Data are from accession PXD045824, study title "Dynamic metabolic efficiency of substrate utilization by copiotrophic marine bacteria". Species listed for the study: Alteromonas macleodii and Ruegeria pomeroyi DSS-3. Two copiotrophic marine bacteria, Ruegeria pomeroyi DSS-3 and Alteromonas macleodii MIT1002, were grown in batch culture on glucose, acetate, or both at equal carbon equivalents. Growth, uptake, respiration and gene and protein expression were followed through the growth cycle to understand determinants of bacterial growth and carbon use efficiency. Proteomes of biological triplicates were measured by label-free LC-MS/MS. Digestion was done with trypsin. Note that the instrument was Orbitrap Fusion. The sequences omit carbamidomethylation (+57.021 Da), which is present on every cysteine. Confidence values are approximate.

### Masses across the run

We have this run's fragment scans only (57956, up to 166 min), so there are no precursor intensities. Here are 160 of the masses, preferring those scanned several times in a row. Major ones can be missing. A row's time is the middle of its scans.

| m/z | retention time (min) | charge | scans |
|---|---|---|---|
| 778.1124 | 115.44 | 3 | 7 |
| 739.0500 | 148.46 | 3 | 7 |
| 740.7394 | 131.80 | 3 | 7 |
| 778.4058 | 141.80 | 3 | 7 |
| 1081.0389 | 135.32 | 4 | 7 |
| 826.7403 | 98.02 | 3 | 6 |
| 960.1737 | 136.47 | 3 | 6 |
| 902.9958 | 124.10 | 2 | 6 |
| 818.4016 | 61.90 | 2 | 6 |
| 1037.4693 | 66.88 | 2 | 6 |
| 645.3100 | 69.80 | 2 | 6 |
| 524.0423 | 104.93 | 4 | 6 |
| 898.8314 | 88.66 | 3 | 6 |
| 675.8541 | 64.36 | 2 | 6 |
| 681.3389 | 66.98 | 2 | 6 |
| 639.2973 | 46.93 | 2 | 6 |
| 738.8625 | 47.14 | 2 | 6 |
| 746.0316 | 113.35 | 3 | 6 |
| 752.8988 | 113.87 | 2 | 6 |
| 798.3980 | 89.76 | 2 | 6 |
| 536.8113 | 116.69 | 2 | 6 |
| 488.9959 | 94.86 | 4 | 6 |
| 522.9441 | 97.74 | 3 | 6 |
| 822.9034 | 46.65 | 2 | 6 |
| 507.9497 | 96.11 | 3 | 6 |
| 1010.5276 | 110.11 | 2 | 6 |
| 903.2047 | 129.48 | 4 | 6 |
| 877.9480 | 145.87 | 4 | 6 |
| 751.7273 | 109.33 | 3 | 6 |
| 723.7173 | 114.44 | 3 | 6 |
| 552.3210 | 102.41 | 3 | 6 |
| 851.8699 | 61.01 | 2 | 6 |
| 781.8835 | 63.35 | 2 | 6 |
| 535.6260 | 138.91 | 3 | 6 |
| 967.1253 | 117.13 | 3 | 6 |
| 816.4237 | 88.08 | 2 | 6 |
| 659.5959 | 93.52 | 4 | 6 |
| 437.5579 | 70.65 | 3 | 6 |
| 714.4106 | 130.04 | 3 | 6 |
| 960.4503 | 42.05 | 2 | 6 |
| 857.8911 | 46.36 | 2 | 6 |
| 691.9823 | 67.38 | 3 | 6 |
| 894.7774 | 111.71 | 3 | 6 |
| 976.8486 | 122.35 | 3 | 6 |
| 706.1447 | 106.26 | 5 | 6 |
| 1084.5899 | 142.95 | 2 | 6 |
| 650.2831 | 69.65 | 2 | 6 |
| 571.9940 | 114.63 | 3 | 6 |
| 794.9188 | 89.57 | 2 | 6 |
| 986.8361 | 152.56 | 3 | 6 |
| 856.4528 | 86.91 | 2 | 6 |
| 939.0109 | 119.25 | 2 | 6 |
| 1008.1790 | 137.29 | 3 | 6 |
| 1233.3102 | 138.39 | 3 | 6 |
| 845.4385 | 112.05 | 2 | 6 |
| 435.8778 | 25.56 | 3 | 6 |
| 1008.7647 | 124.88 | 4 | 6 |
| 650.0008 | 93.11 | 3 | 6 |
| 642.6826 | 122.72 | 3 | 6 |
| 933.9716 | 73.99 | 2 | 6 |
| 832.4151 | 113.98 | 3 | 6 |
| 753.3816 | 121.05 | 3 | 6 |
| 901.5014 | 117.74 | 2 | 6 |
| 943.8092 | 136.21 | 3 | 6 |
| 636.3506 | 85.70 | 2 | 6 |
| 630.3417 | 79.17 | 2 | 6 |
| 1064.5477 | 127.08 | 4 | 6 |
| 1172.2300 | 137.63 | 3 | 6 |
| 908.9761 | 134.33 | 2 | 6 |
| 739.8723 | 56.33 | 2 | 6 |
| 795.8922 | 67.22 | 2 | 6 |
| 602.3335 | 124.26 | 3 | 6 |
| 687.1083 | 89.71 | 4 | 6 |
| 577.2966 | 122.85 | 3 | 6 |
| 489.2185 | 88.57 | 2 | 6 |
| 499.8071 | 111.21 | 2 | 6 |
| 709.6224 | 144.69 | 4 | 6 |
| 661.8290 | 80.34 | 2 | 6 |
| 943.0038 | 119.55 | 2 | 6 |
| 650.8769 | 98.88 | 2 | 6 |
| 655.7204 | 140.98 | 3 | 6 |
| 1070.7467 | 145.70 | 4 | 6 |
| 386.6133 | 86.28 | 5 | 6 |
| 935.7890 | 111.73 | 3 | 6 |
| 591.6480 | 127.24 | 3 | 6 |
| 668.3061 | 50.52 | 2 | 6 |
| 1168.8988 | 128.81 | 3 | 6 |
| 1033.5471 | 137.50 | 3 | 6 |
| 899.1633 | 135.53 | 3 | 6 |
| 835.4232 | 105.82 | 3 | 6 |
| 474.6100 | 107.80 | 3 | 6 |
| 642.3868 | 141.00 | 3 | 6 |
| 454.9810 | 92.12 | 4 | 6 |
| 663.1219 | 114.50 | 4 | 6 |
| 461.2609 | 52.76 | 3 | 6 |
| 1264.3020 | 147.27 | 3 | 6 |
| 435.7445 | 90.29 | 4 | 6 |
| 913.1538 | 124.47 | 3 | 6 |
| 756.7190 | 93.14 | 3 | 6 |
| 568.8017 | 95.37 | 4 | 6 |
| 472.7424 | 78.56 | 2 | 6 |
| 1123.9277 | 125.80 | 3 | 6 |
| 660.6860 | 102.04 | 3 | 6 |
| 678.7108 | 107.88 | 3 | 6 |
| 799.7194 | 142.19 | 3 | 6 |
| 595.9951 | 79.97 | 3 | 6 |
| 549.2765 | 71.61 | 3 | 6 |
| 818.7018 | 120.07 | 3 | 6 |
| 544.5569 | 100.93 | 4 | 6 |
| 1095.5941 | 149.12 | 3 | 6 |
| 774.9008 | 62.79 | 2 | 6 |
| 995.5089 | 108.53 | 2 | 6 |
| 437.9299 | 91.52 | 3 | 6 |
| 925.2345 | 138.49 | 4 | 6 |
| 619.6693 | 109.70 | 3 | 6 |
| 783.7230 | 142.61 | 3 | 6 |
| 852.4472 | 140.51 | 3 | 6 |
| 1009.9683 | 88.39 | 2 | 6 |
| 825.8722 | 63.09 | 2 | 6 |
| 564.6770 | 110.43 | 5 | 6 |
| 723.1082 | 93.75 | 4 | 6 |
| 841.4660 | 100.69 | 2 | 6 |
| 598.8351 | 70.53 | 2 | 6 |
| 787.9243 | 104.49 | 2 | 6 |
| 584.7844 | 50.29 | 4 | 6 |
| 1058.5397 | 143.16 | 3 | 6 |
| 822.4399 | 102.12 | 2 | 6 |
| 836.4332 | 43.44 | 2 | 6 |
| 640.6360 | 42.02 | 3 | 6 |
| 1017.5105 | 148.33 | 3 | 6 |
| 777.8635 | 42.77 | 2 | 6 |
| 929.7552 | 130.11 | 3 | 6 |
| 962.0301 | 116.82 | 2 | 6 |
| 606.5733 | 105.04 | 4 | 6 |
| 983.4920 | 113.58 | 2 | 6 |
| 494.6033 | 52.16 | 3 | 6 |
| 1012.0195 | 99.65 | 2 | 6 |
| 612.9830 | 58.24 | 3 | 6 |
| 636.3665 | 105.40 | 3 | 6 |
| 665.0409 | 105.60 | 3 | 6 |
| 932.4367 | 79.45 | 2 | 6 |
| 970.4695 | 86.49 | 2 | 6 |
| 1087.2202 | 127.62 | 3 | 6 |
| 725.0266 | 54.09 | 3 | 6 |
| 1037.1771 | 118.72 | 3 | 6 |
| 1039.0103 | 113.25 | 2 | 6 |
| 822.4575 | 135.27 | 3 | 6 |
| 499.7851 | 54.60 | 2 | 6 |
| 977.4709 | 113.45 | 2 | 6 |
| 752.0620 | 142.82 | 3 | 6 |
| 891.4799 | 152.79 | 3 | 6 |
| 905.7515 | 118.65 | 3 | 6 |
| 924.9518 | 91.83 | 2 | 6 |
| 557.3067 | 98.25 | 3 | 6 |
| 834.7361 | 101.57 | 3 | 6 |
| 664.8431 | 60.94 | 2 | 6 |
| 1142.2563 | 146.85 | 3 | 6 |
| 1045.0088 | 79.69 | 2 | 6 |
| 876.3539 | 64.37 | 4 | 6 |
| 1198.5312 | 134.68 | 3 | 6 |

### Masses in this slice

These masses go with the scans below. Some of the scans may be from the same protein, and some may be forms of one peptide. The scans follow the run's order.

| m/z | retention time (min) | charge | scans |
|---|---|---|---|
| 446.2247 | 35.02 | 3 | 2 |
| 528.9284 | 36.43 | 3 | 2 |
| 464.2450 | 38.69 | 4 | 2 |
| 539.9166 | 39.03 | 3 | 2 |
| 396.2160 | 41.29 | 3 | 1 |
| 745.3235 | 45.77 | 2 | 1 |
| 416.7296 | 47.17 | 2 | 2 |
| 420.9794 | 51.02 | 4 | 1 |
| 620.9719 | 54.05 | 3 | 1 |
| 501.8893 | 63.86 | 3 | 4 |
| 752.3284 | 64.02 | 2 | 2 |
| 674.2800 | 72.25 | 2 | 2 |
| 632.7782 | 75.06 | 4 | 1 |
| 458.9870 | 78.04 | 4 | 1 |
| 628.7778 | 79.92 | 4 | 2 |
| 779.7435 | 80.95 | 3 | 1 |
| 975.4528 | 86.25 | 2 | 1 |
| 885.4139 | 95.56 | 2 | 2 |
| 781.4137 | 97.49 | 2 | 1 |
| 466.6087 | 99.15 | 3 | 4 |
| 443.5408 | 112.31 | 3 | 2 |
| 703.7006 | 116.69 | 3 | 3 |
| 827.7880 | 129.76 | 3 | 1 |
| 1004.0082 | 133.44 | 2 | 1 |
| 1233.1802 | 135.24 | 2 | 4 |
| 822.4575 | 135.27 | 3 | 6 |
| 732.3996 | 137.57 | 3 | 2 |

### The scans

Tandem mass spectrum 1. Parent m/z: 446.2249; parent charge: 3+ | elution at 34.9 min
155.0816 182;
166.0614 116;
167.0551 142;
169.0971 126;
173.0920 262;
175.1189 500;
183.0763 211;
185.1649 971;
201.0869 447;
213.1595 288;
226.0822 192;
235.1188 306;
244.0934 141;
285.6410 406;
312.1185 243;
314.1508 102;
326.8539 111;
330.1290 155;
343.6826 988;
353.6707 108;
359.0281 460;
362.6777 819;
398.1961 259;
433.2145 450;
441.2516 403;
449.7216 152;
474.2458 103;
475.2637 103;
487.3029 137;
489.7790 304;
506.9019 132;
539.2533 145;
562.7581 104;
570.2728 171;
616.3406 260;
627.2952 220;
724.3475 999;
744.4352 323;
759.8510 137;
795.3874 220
Best candidate: LVEAEAPGHGGSGR, very high
Source protein: FAD dependent oxidoreductase domain-containing protein (SPO0587, Q5LVV8)
Marked peaks:
155.08,internal PG
169.10,internal AP
173.09,internal EA-CO
175.12,y1+
183.08,internal EA-H2O
185.16,a2+
201.09,internal EA
213.16,b2+
285.64,y6++
312.12,internal EAE-H2O
314.15,y7++
330.13,internal EAE
353.67,y8-H2O++
362.68,y8++
398.20,y9++
433.21,y5+
562.76,y12++
570.27,y6+
627.30,y7+
724.35,y8+
795.39,y9+

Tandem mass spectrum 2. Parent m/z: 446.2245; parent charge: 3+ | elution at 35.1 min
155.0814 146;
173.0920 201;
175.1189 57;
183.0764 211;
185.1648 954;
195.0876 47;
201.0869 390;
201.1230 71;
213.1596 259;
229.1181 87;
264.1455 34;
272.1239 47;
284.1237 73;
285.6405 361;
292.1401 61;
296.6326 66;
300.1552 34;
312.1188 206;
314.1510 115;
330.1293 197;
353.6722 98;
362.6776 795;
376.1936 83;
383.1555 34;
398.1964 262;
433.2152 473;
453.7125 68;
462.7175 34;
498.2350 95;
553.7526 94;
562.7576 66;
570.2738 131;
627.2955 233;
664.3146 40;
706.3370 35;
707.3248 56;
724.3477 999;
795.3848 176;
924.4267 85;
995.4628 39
The same precursor as scan 1 and at about the same time. Recurring here: scan 1's y6++, y7+, y7++, y8+, y8++, y9+, y9++ and y12++.
Best candidate: LVEAEAPGHGGSGR, very high
Source protein: FAD dependent oxidoreductase domain-containing protein (SPO0587, Q5LVV8)
Marked peaks:
155.08,internal PG
173.09,internal EA-CO
175.12,y1+
183.08,internal EA-H2O
185.16,a2+
195.09,internal GH
201.09,internal EA
201.12,internal VE-CO
213.16,b2+
229.12,internal VE
272.12,internal AEA
285.64,y6++
292.14,internal PGH
300.16,internal VEA
312.12,internal EAE-H2O
314.15,y7++
330.13,internal EAE
353.67,y8-H2O++
362.68,y8++
376.19,y4+
398.20,y9++
433.22,y5+
453.71,y10-H2O++
462.72,y10++
498.24,y11++
553.75,y12-H2O++
562.76,y12++
570.27,y6+
627.30,y7+
706.34,y8-H2O+
707.32,y8-NH3+
724.35,y8+
795.38,y9+
924.43,y10+
995.46,y11+

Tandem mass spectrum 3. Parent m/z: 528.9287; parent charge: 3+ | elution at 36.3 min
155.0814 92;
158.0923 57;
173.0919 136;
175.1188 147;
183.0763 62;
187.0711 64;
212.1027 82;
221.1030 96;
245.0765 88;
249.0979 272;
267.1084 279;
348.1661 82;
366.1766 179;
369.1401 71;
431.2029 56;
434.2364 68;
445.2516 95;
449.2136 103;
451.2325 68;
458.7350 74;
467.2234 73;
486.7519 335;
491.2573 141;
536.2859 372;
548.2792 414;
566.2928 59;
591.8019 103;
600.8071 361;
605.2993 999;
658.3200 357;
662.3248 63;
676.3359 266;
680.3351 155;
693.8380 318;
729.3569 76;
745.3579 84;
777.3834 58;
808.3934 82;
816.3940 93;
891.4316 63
Best candidate: EHVTVNAGTAGGGGTTR, very high
Source protein: Acyl-[acyl-carrier-protein]--UDP-N-acetylglucosamine O-acyltransferase (lpxA, Q5LSU3)
Marked peaks:
155.08,internal TA-H2O
158.09,y1-NH3+
173.09,internal TA
175.12,y1+
249.10,b2-H2O+
267.11,b2+
348.17,b3-H2O+
366.18,b3+
434.24,y4+
449.21,b4-H2O+
467.22,b4+
491.26,y5+
548.28,y6+
566.29,b5+
605.30,y7+
658.32,y8-H2O+
662.32,b6-H2O+
676.34,y8+
680.34,b6+
777.38,y9+
808.39,b8+
816.39,y10-H2O+
891.43,b9-H2O+

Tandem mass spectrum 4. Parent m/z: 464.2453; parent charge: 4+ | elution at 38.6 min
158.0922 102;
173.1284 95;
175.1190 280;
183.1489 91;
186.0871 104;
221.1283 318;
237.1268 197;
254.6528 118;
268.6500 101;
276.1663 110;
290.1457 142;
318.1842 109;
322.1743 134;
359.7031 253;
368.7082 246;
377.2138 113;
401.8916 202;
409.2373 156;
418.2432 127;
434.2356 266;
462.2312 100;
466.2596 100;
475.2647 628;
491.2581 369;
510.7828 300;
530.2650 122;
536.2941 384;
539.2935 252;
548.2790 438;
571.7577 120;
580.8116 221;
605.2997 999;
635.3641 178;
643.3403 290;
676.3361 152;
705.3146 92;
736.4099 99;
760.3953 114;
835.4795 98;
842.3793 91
Relative to scan 3, this peptide measures about 269.19 Da heavier. The peaks in common include that scan's y1+, y4+, y5+, y6+, y7+ and y8+. Shifted by that mass: that scan's b2+ to 536.29 (b4+ here), b3+ to 635.36 (b5+ here), b4+ to 736.41 (b6+ here), b5+ to 835.48 (b7+ here).
Best candidate: IREHVTVNAGTAGGGGTTR, very high
Source protein: Acyl-[acyl-carrier-protein]--UDP-N-acetylglucosamine O-acyltransferase (lpxA, Q5LSU3)
Marked peaks:
158.09,y1-NH3+
175.12,y1+
186.09,internal NA
237.13,y5-H2O++
268.65,b4++
276.17,y2+
318.18,b5++
359.70,b6-H2O++
368.71,b6++
377.21,y3+
409.24,b7-H2O++
418.24,b7++
434.24,y4+
466.26,b8-H2O++
475.26,b8++
491.26,y5+
510.78,b9++
530.27,y6-H2O+
536.29,b4+
539.29,b10++
548.28,y6+
580.81,b11-H2O++
605.30,y7+
635.36,b5+
676.34,y8+
736.41,b6+
835.48,b7+

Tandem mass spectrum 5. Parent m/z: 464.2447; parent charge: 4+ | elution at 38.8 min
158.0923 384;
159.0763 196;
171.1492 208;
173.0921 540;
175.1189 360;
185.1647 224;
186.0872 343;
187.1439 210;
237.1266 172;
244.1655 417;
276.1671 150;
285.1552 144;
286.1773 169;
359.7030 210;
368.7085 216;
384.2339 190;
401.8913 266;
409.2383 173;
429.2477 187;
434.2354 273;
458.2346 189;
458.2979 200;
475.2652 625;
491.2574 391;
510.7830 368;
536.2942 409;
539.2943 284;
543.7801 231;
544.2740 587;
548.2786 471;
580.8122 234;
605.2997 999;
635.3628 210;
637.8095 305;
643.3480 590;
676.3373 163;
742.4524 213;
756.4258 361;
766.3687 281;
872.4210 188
Same precursor as scan 4 and at about the same time. The peaks in common include scan 4's b10++, y1+, y2+, y4+, y5+, y6+, y7+ and y8+.
Best candidate: IREHVTVNAGTAGGGGTTR, very high
Source protein: Acyl-[acyl-carrier-protein]--UDP-N-acetylglucosamine O-acyltransferase (lpxA, Q5LSU3)
Marked peaks:
158.09,y1-NH3+
159.08,internal GT
175.12,y1+
186.09,internal NA
237.13,y5-H2O++
276.17,y2+
285.16,internal VNA
359.70,b6-H2O++
368.71,b6++
409.24,b7-H2O++
434.24,y4+
475.27,b8++
491.26,y5+
510.78,b9++
536.29,b4+
539.29,b10++
548.28,y6+
580.81,b11-H2O++
605.30,y7+
635.36,b5+
676.34,y8+
Probably co-isolated: TALVDGQPK, 2+, precursor 464.76. Ions: b2+ 173.09, y2+ 244.17, b3+ 286.18, y4+ 429.25, y5+ 544.27, y7+ 756.43

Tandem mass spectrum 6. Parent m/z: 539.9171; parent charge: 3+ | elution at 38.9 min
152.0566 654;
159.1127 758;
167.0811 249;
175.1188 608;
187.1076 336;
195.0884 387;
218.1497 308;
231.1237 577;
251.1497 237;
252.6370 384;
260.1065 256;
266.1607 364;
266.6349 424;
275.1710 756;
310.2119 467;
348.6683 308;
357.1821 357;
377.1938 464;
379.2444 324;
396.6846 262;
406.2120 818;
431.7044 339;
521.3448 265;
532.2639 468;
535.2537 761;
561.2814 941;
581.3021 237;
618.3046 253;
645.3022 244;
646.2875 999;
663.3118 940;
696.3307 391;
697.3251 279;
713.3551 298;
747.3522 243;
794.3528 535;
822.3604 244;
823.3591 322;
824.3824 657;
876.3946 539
Best candidate: KHISDDQMQEMGAK, very high
Source protein: Spermidine/putrescine ABC transporter, periplasmic substrate-binding protein (SPO2007, Q5LRW4)
Marked peaks:
218.15,y2+
251.15,internal HI
260.11,internal QM
266.16,b2+
275.17,y3+
348.67,b6++
379.24,b3+
406.21,y4+
535.25,y5+
581.30,b5+
645.30,y6-H2O+
646.29,y6-NH3+
663.31,y6+
696.33,b6+
794.35,y7+
824.38,b7+

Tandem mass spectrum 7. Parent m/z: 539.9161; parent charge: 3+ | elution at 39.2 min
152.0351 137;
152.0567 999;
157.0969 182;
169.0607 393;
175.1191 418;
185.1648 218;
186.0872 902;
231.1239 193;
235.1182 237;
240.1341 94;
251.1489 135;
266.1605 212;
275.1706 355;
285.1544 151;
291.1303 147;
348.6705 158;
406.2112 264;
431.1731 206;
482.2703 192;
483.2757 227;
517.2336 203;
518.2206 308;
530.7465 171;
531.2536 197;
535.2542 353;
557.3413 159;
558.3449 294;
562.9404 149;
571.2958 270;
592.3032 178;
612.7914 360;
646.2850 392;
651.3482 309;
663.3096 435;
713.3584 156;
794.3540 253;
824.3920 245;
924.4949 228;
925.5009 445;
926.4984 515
The same precursor as scan 6 and at about the same time. Shared peaks include scan 6's b2+, b6++, b7+, y3+, y4+, y5+, y6+ and y7+.
Best candidate: KHISDDQMQEMGAK, very high
Source protein: Spermidine/putrescine ABC transporter, periplasmic substrate-binding protein (SPO2007, Q5LRW4)
Marked peaks:
266.16,b2+
275.17,y3+
348.67,b6++
406.21,y4+
518.22,y5-NH3+
535.25,y5+
646.29,y6-NH3+
663.31,y6+
794.35,y7+
824.39,b7+

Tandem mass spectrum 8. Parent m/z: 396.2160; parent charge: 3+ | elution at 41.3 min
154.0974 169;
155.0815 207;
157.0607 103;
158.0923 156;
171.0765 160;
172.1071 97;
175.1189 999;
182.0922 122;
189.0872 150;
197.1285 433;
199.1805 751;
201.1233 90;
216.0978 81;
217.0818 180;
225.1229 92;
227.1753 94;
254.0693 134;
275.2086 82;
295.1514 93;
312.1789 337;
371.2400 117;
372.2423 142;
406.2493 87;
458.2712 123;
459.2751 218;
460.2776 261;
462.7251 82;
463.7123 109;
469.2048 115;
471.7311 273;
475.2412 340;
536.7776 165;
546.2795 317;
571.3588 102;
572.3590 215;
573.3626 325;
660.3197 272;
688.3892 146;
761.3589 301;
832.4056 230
Best candidate: LIQATNAYHR, very high
Source protein: FAD dependent oxidoreductase domain-containing protein (SPO0587, Q5LVV8)
Marked peaks:
158.09,y1-NH3+
175.12,y1+
199.18,a2+
216.10,internal TN
227.18,b2+
295.15,y2-NH3+
312.18,y2+
471.73,y8-H2O++
475.24,y3+
546.28,y4+
660.32,y5+
832.41,y7+

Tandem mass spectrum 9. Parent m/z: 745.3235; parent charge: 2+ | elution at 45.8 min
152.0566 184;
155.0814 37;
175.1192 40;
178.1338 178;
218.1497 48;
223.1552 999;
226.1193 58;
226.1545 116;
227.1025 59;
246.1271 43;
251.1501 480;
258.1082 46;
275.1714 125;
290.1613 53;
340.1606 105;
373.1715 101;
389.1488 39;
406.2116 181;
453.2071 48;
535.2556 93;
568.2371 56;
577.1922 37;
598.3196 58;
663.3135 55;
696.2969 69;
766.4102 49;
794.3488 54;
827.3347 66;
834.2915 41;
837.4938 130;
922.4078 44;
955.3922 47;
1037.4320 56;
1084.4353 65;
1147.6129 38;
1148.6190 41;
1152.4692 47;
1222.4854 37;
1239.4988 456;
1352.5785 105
Relative to scan 7, the neutral mass is about 128.09 Da lighter. Recurring here: that scan's y3+, y4+, y5+, y6+ and y7+. Moved by the same mass: scan 7's b7+ to 696.30 (b6+ here).
Best candidate: HISDDQMQEMGAK, very high
Source protein: Spermidine/putrescine ABC transporter, periplasmic substrate-binding protein (SPO2007, Q5LRW4)
Marked peaks:
218.15,y2+
223.16,a2+
251.15,b2+
258.11,internal QE
275.17,y3+
389.15,internal MQE
406.21,y4+
453.21,b4+
535.26,y5+
568.24,b5+
663.31,y6+
696.30,b6+
794.35,y7+
827.33,b7+
922.41,y8+
955.39,b8+
1037.43,y9+
1084.44,b9+
1152.47,y10+
1239.50,y11+
1352.58,y12+

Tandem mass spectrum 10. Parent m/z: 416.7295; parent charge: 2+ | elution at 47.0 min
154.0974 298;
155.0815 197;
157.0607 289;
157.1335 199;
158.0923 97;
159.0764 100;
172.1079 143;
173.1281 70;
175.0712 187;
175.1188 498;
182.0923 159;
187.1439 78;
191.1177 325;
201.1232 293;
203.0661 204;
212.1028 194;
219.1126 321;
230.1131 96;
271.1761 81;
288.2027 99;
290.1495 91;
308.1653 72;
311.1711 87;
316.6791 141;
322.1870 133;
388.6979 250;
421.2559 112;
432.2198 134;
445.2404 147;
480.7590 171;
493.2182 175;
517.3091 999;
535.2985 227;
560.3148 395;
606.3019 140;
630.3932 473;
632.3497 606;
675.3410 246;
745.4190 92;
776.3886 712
Best candidate: SDITQLR, very high
Source protein: Acyl-[acyl-carrier-protein]--UDP-N-acetylglucosamine O-acyltransferase (lpxA, Q5LSU3)
Marked peaks:
158.09,y1-NH3+
175.07,a2+
175.12,y1+
203.07,b2+
271.18,y2-NH3+
288.20,y2+
517.31,y4+
630.39,y5+
745.42,y6+
Probably co-isolated: AAFAITDKQER, 3+, precursor 417.22. Ions: b3+ 290.15, y3+ 432.22, y4+ 560.31, y5+ 675.34, y6+ 776.39

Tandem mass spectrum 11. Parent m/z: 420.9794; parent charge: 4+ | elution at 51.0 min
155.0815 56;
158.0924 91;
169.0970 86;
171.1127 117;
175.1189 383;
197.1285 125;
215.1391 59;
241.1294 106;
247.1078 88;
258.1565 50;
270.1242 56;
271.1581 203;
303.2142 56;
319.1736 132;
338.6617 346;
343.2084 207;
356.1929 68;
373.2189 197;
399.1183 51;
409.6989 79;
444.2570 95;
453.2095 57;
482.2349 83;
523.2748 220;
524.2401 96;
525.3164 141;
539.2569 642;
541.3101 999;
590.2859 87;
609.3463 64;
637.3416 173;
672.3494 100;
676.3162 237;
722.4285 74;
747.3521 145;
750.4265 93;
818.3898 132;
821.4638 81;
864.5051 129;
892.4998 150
Best candidate: ITRPGPGALAAHGYSGR, very high
Source protein: FAD dependent oxidoreductase domain-containing protein (SPO0587, Q5LVV8)
Marked peaks:
155.08,internal PG
158.09,y1-NH3+
175.12,y1+
197.13,b2-H2O+
215.14,b2+
258.16,internal TR
319.17,y3+
338.66,y6++
409.70,y8++
482.23,y4+
523.27,y16+++
525.32,b5+
539.26,y5+
676.32,y6+
722.43,a8+
747.35,y7+
750.43,b8+
818.39,y8+

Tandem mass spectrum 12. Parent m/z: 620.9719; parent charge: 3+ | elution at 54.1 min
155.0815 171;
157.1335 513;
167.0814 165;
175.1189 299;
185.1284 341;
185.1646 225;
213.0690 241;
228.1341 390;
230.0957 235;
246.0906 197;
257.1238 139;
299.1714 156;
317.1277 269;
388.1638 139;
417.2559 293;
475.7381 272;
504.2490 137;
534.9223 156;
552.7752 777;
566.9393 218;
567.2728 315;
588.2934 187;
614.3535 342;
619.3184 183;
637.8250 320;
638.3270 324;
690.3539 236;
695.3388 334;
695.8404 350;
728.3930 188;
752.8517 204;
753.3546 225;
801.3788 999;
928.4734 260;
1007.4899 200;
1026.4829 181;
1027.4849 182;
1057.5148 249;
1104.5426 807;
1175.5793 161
Best candidate: AGVAANMAAPGPYASDNRK, very high
Source protein: Phytanoyl-CoA dioxygenase family protein (SPOA0449, Q5LLM2)
Marked peaks:
228.13,b3+
257.12,internal AAN
299.17,b4+
317.13,internal ANM
388.16,internal AANM
417.26,y3+
475.74,y8++
504.25,y9++
552.78,y10++
588.29,y11++
619.32,y5+
690.35,y6+
1007.49,y9+
1104.54,y10+
1175.58,y11+

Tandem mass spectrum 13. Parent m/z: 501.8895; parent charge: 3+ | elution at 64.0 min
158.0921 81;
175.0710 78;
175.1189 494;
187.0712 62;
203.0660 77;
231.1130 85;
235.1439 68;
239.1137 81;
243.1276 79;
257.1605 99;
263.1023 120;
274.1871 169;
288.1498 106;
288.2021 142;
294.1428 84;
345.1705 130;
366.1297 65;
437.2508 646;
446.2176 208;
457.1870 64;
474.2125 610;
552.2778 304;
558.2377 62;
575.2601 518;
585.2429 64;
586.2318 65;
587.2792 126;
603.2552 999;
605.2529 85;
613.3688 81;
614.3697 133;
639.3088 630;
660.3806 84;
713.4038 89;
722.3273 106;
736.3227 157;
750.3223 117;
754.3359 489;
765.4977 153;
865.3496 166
Best candidate: RMGEEFDSDYVR, very high
Source protein: Acyl-[acyl-carrier-protein]--UDP-N-acetylglucosamine O-acyltransferase (lpxA, Q5LSU3)
Marked peaks:
158.09,y1-NH3+
175.07,internal DS-CO
175.12,y1+
187.07,internal GE
203.07,internal DS
257.16,y2-NH3+
263.10,internal FD
274.19,y2+
288.15,b2+
345.17,b3+
366.13,internal SDY
437.25,y3+
446.22,a4+
457.19,b4-NH3+
474.21,b4+
552.28,y4+
575.26,a5+
585.24,b5-H2O+
586.23,b5-NH3+
603.26,b5+
639.31,y5+
722.33,a6+
736.32,y6-H2O+
750.32,b6+
754.34,y6+
865.35,b7+

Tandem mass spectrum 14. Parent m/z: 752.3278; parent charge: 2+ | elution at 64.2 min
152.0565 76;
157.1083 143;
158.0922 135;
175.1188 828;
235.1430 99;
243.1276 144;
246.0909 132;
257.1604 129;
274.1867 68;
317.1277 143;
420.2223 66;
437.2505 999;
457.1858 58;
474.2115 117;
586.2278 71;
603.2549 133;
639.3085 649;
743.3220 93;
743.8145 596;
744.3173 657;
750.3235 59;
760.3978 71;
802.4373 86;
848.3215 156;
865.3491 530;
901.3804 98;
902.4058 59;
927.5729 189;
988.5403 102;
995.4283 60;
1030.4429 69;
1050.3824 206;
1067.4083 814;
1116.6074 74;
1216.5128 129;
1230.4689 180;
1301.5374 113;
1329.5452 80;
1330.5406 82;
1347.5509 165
The same neutral mass as scan 13, at another charge and at about the same time. The peaks in common include that scan's b4+, b5+, b6+, b7+, y1+, y2+, y3+ and y5+.
Best candidate: RMGEEFDSDYVR, very high
Source protein: Acyl-[acyl-carrier-protein]--UDP-N-acetylglucosamine O-acyltransferase (lpxA, Q5LSU3)
Marked peaks:
157.11,y1-H2O+
158.09,y1-NH3+
175.12,y1+
257.16,y2-NH3+
274.19,y2+
420.22,y3-NH3+
437.25,y3+
457.19,b4-NH3+
474.21,b4+
586.23,b5-NH3+
603.25,b5+
639.31,y5+
743.32,prec-H2O++
743.81,prec-NH3++
744.32,prec-NH3++ isotope
750.32,b6+
848.32,b7-NH3+
865.35,b7+
1030.44,y8+
1050.38,b9-NH3+
1067.41,b9+
1216.51,y10+
1230.47,b10+
1301.54,a11+
1329.55,b11+
1330.54,b11+ isotope
1347.55,y11+

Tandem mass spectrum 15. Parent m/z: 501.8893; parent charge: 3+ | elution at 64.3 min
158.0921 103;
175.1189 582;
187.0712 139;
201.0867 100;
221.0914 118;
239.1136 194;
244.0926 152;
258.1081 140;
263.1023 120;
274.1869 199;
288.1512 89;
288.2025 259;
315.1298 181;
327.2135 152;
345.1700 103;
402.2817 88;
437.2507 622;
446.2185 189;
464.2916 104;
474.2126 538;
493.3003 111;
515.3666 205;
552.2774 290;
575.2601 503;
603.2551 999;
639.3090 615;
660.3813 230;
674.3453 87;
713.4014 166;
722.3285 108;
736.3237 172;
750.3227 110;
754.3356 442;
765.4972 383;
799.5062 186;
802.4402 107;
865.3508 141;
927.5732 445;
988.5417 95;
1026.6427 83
Same precursor as scan 13 and at about the same time. Shared peaks include scan 13's b6+, b7+, y1+, y2+, y3+, y4+, y5+ and y6+.
Best candidate: RMGEEFDSDYVR, very high
Source protein: Acyl-[acyl-carrier-protein]--UDP-N-acetylglucosamine O-acyltransferase (lpxA, Q5LSU3)
Marked peaks:
158.09,y1-NH3+
175.12,y1+
187.07,internal GE
263.10,internal FD
274.19,y2+
288.15,b2+
345.17,b3+
437.25,y3+
446.22,a4+
474.21,b4+
552.28,y4+
575.26,a5+
603.26,b5+
639.31,y5+
722.33,a6+
736.32,y6-H2O+
750.32,b6+
754.34,y6+
865.35,b7+

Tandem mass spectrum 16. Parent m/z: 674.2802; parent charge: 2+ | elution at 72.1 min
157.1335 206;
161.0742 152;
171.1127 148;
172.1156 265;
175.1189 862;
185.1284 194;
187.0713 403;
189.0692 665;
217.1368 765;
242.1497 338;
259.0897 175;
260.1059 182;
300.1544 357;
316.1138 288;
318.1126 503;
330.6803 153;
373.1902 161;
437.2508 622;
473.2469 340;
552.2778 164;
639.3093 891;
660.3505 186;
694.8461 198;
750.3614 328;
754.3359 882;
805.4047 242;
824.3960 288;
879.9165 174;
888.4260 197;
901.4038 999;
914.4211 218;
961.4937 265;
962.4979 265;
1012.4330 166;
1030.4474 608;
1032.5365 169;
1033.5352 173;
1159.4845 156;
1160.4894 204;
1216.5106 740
Compared with scan 14, the neutral mass is about 156.10 Da lighter. Recurring here: scan 14's y1+, y3+, y5+, y8+ and y10+. Moved by the same mass: that scan's b4+ to 318.11 (b3+ here).
Best candidate: MGEEFDSDYVR, very high
Source protein: Acyl-[acyl-carrier-protein]--UDP-N-acetylglucosamine O-acyltransferase (lpxA, Q5LSU3)
Marked peaks:
161.07,a2+
175.12,y1+
187.07,internal GE
189.07,b2+
316.11,internal GEE
318.11,b3+
437.25,y3+
552.28,y4+
639.31,y5+
754.34,y6+
901.40,y7+
1012.43,y8-H2O+
1030.45,y8+
1159.48,y9+
1160.49,y9+ isotope
1216.51,y10+

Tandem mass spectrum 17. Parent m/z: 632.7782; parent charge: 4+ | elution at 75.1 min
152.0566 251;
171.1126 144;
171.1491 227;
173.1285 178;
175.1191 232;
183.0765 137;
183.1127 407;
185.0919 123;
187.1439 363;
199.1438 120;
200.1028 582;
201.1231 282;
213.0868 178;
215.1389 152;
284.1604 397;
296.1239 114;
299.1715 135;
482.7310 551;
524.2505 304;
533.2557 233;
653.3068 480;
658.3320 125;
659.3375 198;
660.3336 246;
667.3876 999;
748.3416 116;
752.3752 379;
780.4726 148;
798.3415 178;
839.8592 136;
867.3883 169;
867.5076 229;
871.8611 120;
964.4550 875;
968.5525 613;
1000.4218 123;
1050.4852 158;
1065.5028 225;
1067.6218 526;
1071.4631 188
Best candidate: IGNDCLLM[Oxidation]AGCHVAHDCQLGDR, high
Source protein: Acyl-[acyl-carrier-protein]--UDP-N-acetylglucosamine O-acyltransferase (lpxA, Q5LSU3)
Marked peaks:
171.11,b2+
175.12,y1+
748.34,y6+
798.34,y14++
839.86,y15-CH4SO++
871.86,y15++
1000.42,y8+
1071.46,y9+
Probably co-isolated: VTTPDVGGGFGMK, 2+, precursor 633.31. Ions: b2+ 201.12, y7+ 653.31, y8+ 752.38, y10+ 964.46, y11+ 1065.50

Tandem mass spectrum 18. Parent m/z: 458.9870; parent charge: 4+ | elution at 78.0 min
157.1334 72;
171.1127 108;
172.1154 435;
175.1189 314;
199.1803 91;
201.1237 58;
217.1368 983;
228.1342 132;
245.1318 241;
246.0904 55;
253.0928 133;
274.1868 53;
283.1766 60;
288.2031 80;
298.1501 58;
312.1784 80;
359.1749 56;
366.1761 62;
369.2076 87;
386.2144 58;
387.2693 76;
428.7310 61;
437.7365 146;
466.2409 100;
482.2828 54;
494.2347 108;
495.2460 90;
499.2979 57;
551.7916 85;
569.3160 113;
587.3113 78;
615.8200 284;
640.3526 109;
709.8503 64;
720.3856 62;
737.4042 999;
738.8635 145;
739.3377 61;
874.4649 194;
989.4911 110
Best candidate: MIIGGMGALDHPASGIHR, very high
Source protein: FAD dependent oxidoreductase domain-containing protein (SPO0587, Q5LVV8)
Marked peaks:
171.11,internal IG
175.12,y1+
217.14,a2+
228.13,internal IGG
245.13,b2+
246.09,internal GGM
253.09,internal DH
312.18,y2+
359.17,internal IGGM
366.18,internal LDH
369.21,y7++
428.73,y8-H2O++
437.74,y8++
482.28,y4+
495.25,y9++
551.79,y10++
569.32,y5+
587.31,y11++
615.82,y12++
640.35,y6+
709.85,y14++
720.39,y7-NH3+
737.40,y7+
874.46,y8+
989.49,y9+

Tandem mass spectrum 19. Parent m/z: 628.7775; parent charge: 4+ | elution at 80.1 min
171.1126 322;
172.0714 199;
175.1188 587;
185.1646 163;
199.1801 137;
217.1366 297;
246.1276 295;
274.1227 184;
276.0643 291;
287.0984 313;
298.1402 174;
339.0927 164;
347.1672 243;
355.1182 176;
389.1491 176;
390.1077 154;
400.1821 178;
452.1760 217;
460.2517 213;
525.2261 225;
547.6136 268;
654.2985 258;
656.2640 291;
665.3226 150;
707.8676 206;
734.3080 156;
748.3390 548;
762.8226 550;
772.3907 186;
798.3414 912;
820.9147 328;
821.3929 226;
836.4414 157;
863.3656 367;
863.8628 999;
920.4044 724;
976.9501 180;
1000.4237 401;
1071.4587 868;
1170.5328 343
Relative to scan 17, this peptide measures about 16.00 Da lighter. Recurring here: scan 17's b2+, y1+, y6+, y8+, y9+ and y14++. Moved by the same mass, divided by the ion's charge: that scan's y15++ to 863.86.
Best candidate: IGNDCLLMAGCHVAHDCQLGDR, very high
Source protein: Acyl-[acyl-carrier-protein]--UDP-N-acetylglucosamine O-acyltransferase (lpxA, Q5LSU3)
Marked peaks:
171.11,b2+
172.07,internal GN
175.12,y1+
246.13,internal CL-CO
274.12,internal CL
276.06,internal DC
287.10,internal GND
347.17,y3+
355.12,internal GCH
389.15,internal DCL
390.11,internal NDC
400.18,b4+
460.25,y4+
654.30,y11++
656.26,b6-NH3+
734.31,y12++
748.34,y6+
762.82,y13++
798.34,y14++
863.37,y7+
863.86,y15++
920.40,y16++
976.95,y17++
1000.42,y8+
1071.46,y9+
1170.53,y10+

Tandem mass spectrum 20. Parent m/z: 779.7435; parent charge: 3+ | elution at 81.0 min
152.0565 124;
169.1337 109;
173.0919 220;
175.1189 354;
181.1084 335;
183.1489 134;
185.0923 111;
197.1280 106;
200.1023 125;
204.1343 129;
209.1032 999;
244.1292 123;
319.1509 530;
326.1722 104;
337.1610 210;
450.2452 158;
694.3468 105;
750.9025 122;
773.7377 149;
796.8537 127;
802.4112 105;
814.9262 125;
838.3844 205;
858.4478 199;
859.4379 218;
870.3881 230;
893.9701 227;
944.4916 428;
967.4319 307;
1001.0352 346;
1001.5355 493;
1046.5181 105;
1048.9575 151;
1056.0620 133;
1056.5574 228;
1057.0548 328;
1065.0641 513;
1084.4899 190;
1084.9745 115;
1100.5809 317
Best candidate: HAQLTASGAPVELLSAEETTRR, high
Source protein: FAD dependent oxidoreductase domain-containing protein (SPO0587, Q5LVV8)
Marked peaks:
169.13,internal PV-CO
173.09,internal TA
175.12,y1+
181.11,a2+
197.13,internal PV
200.10,internal AQ
209.10,b2+
319.15,b3-H2O+
326.17,internal PVE
337.16,b3+
450.25,b4+
750.90,y13++
773.74,prec-H2O+++
814.93,y15++
858.45,y16++
893.97,y17++
944.49,y18++
1001.04,y19++
1001.54,y19++ isotope
1056.06,y20-H2O++
1056.56,y20-NH3++
1057.05,y20-NH3++ isotope
1065.06,y20++
1100.58,y21++

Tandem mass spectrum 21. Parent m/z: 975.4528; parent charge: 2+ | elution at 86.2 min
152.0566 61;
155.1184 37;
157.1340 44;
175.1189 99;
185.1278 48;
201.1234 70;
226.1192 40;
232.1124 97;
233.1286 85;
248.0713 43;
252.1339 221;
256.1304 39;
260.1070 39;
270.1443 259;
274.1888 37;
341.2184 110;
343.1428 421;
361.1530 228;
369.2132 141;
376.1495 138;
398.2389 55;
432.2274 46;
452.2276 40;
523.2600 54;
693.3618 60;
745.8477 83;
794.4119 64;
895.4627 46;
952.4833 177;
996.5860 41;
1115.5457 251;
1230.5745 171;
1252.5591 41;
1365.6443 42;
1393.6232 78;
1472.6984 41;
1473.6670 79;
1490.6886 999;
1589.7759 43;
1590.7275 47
Best candidate: LSCVPYDYGTTGLAYNR, very high
Source protein: Spermidine/putrescine ABC transporter, periplasmic substrate-binding protein (SPO2007, Q5LRW4)
Marked peaks:
157.13,internal LA-CO
175.12,y1+
185.13,internal LA
201.12,b2+
232.11,internal CV-CO
248.07,internal SC
260.11,internal CV
343.14,b3-H2O+
361.15,b3+
376.15,internal PYD
452.23,y3+
523.26,y4+
693.36,y6+
745.85,y13++
794.41,y7+
895.46,y8+
952.48,y9+
1115.55,y10+
1230.57,y11+
1473.67,y13-NH3+
1490.69,y13+

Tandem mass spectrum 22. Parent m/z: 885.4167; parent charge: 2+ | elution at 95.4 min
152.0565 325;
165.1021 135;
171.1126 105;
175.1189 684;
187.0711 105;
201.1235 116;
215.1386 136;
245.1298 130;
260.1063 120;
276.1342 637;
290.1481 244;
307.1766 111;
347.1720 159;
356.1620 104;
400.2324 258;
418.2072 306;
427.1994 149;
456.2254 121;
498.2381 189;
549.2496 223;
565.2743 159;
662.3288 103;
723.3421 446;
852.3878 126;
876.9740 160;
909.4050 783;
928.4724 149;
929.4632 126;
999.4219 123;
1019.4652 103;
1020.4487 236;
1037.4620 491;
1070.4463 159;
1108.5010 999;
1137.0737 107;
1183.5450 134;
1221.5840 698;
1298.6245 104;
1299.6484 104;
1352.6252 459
Best candidate: AAFQMLAQGEGTFQDR, very high
Source protein: Acyl-[acyl-carrier-protein]--UDP-N-acetylglucosamine O-acyltransferase (lpxA, Q5LSU3)
Marked peaks:
175.12,y1+
187.07,internal GE
245.13,internal ML
260.11,internal QM
276.13,internal FQ
290.15,b3+
347.17,internal AFQ
418.21,b4+
549.25,b5+
565.27,y4+
662.33,b6+
723.34,y6+
852.39,y7+
909.41,y8+
1019.47,y9-H2O+
1020.45,y9-NH3+
1037.46,y9+
1108.50,y10+
1221.58,y11+
1352.63,b13+

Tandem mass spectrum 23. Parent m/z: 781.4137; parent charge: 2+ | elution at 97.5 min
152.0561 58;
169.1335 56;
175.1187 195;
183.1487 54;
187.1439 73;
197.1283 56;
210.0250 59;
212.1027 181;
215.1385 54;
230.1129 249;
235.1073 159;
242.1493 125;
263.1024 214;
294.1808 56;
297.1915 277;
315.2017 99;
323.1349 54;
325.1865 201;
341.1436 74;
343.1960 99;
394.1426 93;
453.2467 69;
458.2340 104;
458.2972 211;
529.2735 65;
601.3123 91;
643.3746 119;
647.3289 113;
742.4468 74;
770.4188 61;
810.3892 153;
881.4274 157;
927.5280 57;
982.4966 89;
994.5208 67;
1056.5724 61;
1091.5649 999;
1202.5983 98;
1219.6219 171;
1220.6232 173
Best candidate: AGTIQPLAYACGLAR, very high
Source protein: FAD dependent oxidoreductase domain-containing protein (SPO0587, Q5LVV8)
Marked peaks:
175.12,y1+
187.14,internal TI-CO
197.13,internal TI-H2O
212.10,b3-H2O+
215.14,internal TI
230.11,b3+
235.11,internal AY
242.15,internal IQ
315.20,a4+
325.19,b4-H2O+
343.20,b4+
453.25,b5-H2O+
647.33,y6+
810.39,y7+
881.43,y8+
1091.56,y10+
1202.60,y11-NH3+
1219.62,y11+
1220.62,y11+ isotope
Probably co-isolated: DFMLENAVGQPTIK, 2+, precursor 781.90. Ions: b2+ 263.10, b3+ 394.14, y4+ 458.30, y6+ 643.37, y7+ 742.45, y9+ 927.53, y10+ 1056.57

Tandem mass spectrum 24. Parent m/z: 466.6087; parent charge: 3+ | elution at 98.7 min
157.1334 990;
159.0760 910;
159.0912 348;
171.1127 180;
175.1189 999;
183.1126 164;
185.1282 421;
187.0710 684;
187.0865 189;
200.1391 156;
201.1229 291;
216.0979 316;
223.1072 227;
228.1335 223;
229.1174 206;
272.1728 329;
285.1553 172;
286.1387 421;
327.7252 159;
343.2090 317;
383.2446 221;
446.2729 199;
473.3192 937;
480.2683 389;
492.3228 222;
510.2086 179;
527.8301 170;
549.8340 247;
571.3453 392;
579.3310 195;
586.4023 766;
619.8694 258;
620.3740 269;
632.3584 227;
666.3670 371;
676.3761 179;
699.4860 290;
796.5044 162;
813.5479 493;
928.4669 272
Best candidate: GELDGLNLIGLKR, very high
Source protein: Acyl-[acyl-carrier-protein]--UDP-N-acetylglucosamine O-acyltransferase (lpxA, Q5LSU3)
Marked peaks:
159.08,a2+
175.12,y1+
187.07,b2+
200.14,y3-NH3++
285.16,internal GLN
286.14,internal LDG
473.32,y4+
492.32,y9++
549.83,y10++
586.40,y5+
699.49,y6+
796.50,y7-NH3+

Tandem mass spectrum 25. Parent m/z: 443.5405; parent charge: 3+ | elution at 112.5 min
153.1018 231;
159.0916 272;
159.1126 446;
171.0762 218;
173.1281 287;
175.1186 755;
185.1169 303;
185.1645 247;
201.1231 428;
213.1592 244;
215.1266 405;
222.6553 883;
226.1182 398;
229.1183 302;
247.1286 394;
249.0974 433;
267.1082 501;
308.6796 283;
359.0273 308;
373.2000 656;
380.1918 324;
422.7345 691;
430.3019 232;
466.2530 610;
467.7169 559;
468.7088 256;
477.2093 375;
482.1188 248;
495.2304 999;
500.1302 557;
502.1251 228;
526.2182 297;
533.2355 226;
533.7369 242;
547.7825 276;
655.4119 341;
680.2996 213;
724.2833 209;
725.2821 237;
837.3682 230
Best candidate: no reliable match

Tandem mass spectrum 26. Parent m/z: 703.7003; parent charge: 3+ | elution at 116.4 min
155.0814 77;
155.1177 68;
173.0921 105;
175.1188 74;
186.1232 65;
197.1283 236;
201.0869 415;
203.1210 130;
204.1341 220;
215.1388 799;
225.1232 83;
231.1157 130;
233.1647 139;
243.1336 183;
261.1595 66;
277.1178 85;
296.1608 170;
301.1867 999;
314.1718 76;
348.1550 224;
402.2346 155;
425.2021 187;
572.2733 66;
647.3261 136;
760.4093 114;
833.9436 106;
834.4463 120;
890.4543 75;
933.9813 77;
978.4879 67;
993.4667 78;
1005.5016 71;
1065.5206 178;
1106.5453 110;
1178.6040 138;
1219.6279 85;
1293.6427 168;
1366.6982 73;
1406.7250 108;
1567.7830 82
Best candidate: EIAEFILGDTDRSFLTPGK, very high
Source protein: Acyl-[acyl-carrier-protein]--UDP-N-acetylglucosamine O-acyltransferase (lpxA, Q5LSU3)
Marked peaks:
155.08,internal PG
173.09,internal AE-CO
186.12,y2-H2O+
201.09,internal AE
204.13,y2+
215.14,a2+
225.12,b2-H2O+
233.16,internal FI-CO
243.13,b2+
261.16,internal FI
277.12,internal EF
296.16,b3-H2O+
301.19,y3+
314.17,b3+
348.16,internal AEF
402.23,y4+
425.20,b4-H2O+
572.27,b5-H2O+
647.33,y12++
760.41,y14++
833.94,y15++
834.45,y15++ isotope
933.98,y17++
1293.64,y12+
1406.73,y13+

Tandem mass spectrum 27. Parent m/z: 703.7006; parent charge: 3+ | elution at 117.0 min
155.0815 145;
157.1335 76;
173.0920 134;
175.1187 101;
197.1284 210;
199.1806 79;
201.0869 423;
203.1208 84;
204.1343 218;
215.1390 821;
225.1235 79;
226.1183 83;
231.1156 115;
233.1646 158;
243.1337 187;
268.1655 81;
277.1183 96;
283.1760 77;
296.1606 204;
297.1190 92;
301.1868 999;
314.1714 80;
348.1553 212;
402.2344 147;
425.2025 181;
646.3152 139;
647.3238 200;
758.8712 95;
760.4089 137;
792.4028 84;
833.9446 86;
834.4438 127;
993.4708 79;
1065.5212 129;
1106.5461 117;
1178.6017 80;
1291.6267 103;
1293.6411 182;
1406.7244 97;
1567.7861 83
Same precursor as scan 26. The peaks in common include scan 26's y2+, y3+, y4+, y12+, y12++, y13+, y14++ and y15++.
Best candidate: EIAEFILGDTDRSFLTPGK, very high
Source protein: Acyl-[acyl-carrier-protein]--UDP-N-acetylglucosamine O-acyltransferase (lpxA, Q5LSU3)
Marked peaks:
155.08,internal PG
173.09,internal AE-CO
201.09,internal AE
204.13,y2+
215.14,a2+
225.12,b2-H2O+
243.13,b2+
277.12,internal EF
283.18,y3-H2O+
296.16,b3-H2O+
301.19,y3+
314.17,b3+
348.16,internal AEF
402.23,y4+
425.20,b4-H2O+
647.32,y12++
760.41,y14++
833.94,y15++
834.44,y15++ isotope
1293.64,y12+
1406.72,y13+

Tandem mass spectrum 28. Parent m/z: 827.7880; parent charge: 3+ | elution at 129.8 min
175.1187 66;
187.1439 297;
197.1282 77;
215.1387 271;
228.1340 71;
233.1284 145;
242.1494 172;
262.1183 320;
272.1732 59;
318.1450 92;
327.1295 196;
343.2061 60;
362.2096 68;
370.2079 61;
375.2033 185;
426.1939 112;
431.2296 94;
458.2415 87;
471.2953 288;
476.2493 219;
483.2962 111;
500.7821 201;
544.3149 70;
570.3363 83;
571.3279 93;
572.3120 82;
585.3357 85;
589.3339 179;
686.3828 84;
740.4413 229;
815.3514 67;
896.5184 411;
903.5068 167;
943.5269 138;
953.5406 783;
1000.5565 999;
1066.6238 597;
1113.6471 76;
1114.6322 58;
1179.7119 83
Best candidate: GAIIGALTM[Oxidation]VPNDVIPYGLVQAPR, high
Source protein: Acyl-[acyl-carrier-protein]--UDP-N-acetylglucosamine O-acyltransferase (lpxA, Q5LSU3)
Marked peaks:
175.12,y1+
242.15,b3+
272.17,y2+
318.15,internal PYG
327.13,internal PND
343.21,y3+
362.21,y7-NH3++
431.23,internal IPYG
483.30,b6+
500.78,y9++
570.34,y5+
740.44,y7+
903.51,y8+
943.53,b10+
1000.56,y9+
1113.65,y10+
Probably co-isolated: TIFNILGPLTNPAGVK, 2+, precursor 827.98. Ions: b2+ 215.14, y5+ 471.30, b4+ 476.25, y6+ 585.34, b5+ 589.33, y7+ 686.38, y9+ 896.52, y10+ 953.54, y11+ 1066.62, y12+ 1179.71

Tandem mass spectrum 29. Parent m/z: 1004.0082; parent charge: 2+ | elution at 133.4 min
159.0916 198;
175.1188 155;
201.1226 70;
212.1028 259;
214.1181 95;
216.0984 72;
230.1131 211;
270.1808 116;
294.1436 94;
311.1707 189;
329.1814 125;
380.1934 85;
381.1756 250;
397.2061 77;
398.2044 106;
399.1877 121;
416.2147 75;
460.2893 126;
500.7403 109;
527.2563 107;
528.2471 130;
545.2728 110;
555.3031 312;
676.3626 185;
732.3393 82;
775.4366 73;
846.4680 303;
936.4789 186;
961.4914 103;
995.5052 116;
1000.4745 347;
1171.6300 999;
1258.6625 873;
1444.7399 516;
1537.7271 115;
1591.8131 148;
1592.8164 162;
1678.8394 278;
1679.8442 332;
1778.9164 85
Best candidate: QTVSFWSPLDAVSEATLR, very high
Source protein: Phytanoyl-CoA dioxygenase family protein (SPOA0449, Q5LLM2)
Marked peaks:
159.09,imm. W
175.12,y1+
201.12,internal TV
212.10,b2-H2O+
230.11,b2+
311.17,b3-H2O+
329.18,b3+
397.21,internal PLDA
398.20,b4-H2O+
399.19,b4-NH3+
416.21,b4+
460.29,y4+
545.27,b5-H2O+
676.36,y6+
732.34,b6-NH3+
775.44,y7+
846.47,y8+
961.49,y9+
995.51,prec-NH3++
1171.63,y11+
1258.66,y12+
1444.74,y13+
1591.81,y14+
1592.82,y14+ isotope
1678.84,y15+
1679.84,y15+ isotope

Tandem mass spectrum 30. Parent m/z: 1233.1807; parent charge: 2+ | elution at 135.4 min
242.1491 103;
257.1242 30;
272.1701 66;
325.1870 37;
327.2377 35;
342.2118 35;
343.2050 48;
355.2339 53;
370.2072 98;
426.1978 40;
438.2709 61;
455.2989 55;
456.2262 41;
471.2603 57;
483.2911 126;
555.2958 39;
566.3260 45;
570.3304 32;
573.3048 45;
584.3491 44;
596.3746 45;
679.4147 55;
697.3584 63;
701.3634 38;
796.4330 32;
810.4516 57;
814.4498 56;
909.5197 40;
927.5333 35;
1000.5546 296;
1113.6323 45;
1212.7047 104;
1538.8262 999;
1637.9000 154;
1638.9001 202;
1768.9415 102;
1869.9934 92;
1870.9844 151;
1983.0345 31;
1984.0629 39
Relative to scan 28, the neutral mass is about 16.00 Da lighter. The peaks in common include scan 28's b3+, b6+, y2+, y3+, y5+, y9+ and y10+. Moved by the same mass: scan 28's b10+ to 927.53.
Best candidate: GAIIGALTMVPNDVIPYGLVQAPR, very high
Source protein: Acyl-[acyl-carrier-protein]--UDP-N-acetylglucosamine O-acyltransferase (lpxA, Q5LSU3)
Marked peaks:
242.15,b3+
272.17,y2+
327.24,a4+
343.21,y3+
355.23,b4+
426.20,internal VPND
455.30,a6+
471.26,y4+
483.29,b6+
570.33,y5+
596.37,b7+
679.41,b8-H2O+
810.45,b9-H2O+
909.52,b10-H2O+
927.53,b10+
1000.55,y9+
1113.63,y10+
1212.70,y11+
1538.83,y14+
1637.90,y15+
1638.90,y15+ isotope
1768.94,y16+
1869.99,y17+
1870.98,y17+ isotope
1983.03,y18+

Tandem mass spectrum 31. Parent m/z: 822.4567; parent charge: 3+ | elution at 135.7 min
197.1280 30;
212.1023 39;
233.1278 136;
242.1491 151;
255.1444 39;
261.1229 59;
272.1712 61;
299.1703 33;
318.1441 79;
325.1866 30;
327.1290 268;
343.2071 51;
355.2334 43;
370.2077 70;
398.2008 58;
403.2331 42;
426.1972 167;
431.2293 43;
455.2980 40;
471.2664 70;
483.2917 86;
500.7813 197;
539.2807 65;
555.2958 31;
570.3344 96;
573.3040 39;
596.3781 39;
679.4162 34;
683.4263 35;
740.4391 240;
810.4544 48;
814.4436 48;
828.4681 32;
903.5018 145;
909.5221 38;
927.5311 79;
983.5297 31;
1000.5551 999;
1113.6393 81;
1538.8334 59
The same neutral mass as scan 30, in a different charge state and at about the same time. The peaks in common include that scan's b10+, y2+, y3+, y4+, y5+, y9+, y10+ and y14+.
Best candidate: GAIIGALTMVPNDVIPYGLVQAPR, very high
Source protein: Acyl-[acyl-carrier-protein]--UDP-N-acetylglucosamine O-acyltransferase (lpxA, Q5LSU3)
Marked peaks:
197.13,internal VP
212.10,internal PN
233.13,internal PY-CO
242.15,b3+
255.14,y2-NH3+
261.12,internal PY
272.17,y2+
299.17,internal VQA
318.14,internal PYG
327.13,internal PND
343.21,y3+
355.23,b4+
426.20,internal VPND
431.23,internal IPYG
455.30,a6+
471.27,y4+
483.29,b6+
500.78,y9++
539.28,internal PNDVI
570.33,y5+
596.38,b7+
679.42,b8-H2O+
740.44,y7+
810.45,b9-H2O+
828.47,b9+
903.50,y8+
909.52,b10-H2O+
927.53,b10+
983.53,y9-NH3+
1000.56,y9+
1113.64,y10+
1538.83,y14+

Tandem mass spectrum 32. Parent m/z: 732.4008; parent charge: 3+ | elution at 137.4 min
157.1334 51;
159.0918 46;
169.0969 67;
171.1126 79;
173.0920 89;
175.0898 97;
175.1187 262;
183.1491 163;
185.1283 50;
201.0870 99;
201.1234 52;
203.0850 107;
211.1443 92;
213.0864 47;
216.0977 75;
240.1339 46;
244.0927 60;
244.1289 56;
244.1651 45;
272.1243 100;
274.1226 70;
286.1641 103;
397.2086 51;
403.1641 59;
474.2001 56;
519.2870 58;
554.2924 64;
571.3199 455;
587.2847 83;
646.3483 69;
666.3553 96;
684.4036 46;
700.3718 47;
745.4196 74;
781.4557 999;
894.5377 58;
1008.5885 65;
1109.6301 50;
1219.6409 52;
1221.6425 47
Best candidate: AMAEALLSGIETNLPIPAIDR, high
Source protein: FAD dependent oxidoreductase domain-containing protein (SPO0587, Q5LVV8)
Marked peaks:
157.13,internal AL-CO
169.10,internal PA
171.11,internal GI
173.09,internal AE-CO
175.09,a2+
175.12,y1+
183.15,internal LP-CO
185.13,internal AL
201.09,internal AE
201.12,internal LS
203.09,b2+
211.14,internal LP
216.10,internal TN
272.12,internal AEA
274.12,b3+
286.16,y5++
397.21,internal PAID
403.16,b4+
474.20,b5+
554.29,y5-NH3+
571.32,y5+
587.28,b6+
684.40,y6+
700.37,b7+
781.46,y7+
894.54,y8+
1008.59,y9+
1109.63,y10+
1221.64,y11-NH3+

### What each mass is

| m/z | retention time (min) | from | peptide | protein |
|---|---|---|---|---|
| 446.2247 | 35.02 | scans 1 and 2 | LVEAEAPGHGGSGR | FAD dependent oxidoreductase domain-containing protein (Q5LVV8) |
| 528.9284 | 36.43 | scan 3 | EHVTVNAGTAGGGGTTR | lpxA |
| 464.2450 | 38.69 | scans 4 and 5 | IREHVTVNAGTAGGGGTTR | lpxA |
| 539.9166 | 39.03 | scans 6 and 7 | KHISDDQMQEMGAK | Spermidine/putrescine ABC transporter, periplasmic substrate-binding protein (Q5LRW4) |
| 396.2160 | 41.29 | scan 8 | LIQATNAYHR | FAD dependent oxidoreductase domain-containing protein (Q5LVV8) |
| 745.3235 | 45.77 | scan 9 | HISDDQMQEMGAK | Spermidine/putrescine ABC transporter, periplasmic substrate-binding protein (Q5LRW4) |
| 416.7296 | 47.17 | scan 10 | SDITQLR | lpxA |
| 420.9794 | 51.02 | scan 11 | ITRPGPGALAAHGYSGR | FAD dependent oxidoreductase domain-containing protein (Q5LVV8) |
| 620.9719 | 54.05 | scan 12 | AGVAANMAAPGPYASDNRK | Phytanoyl-CoA dioxygenase family protein (Q5LLM2) |
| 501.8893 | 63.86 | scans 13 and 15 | RMGEEFDSDYVR | lpxA |
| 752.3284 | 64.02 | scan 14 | RMGEEFDSDYVR | lpxA |
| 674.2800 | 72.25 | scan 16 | MGEEFDSDYVR | lpxA |
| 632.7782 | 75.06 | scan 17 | IGNDCLLM[Oxidation]AGCHVAHDCQLGDR | lpxA |
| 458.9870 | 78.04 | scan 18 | MIIGGMGALDHPASGIHR | FAD dependent oxidoreductase domain-containing protein (Q5LVV8) |
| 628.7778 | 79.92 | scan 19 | IGNDCLLMAGCHVAHDCQLGDR | lpxA |
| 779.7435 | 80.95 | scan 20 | HAQLTASGAPVELLSAEETTRR | FAD dependent oxidoreductase domain-containing protein (Q5LVV8) |
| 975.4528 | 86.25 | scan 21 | LSCVPYDYGTTGLAYNR | Spermidine/putrescine ABC transporter, periplasmic substrate-binding protein (Q5LRW4) |
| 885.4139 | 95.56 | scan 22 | AAFQMLAQGEGTFQDR | lpxA |
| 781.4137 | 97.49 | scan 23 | AGTIQPLAYACGLAR | FAD dependent oxidoreductase domain-containing protein (Q5LVV8) |
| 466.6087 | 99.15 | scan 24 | GELDGLNLIGLKR | lpxA |
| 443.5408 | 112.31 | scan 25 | not assigned | - |
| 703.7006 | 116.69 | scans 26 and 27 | EIAEFILGDTDRSFLTPGK | lpxA |
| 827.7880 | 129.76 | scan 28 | GAIIGALTM[Oxidation]VPNDVIPYGLVQAPR | lpxA |
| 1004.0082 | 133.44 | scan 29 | QTVSFWSPLDAVSEATLR | Phytanoyl-CoA dioxygenase family protein (Q5LLM2) |
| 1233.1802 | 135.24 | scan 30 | GAIIGALTMVPNDVIPYGLVQAPR | lpxA |
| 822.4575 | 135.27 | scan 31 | GAIIGALTMVPNDVIPYGLVQAPR | lpxA |
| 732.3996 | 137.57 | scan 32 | AMAEALLSGIETNLPIPAIDR | FAD dependent oxidoreductase domain-containing protein (Q5LVV8) |

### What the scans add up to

- Scans 1, 2, 8, 11, 18, 20, 23 and 32: 7 peptides of FAD dependent oxidoreductase domain-containing protein (SPO0587, Q5LVV8). These scans cover residues 55-68, 142-163, 178-192, 231-240, 295-312, 349-365 and 376-396 of its 425 residues.
- Scans 3, 4, 5, 10, 13, 14, 15, 16, 17, 19, 22, 24, 26, 27, 28, 30 and 31: 10 peptides of Acyl-[acyl-carrier-protein]--UDP-N-acetylglucosamine O-acyltransferase (lpxA, Q5LSU3). These scans cover residues 88-128, 164-200, 206-228 and 231-261 of its 261 residues.
- Scans 6, 7, 9 and 21: 3 peptides of Spermidine/putrescine ABC transporter, periplasmic substrate-binding protein (SPO2007, Q5LRW4). These scans cover residues 158-188 of its 383 residues.
- Scans 12 and 29: 2 peptides of Phytanoyl-CoA dioxygenase family protein (SPOA0449, Q5LLM2). These scans cover residues 35-53 and 128-145 of its 265 residues.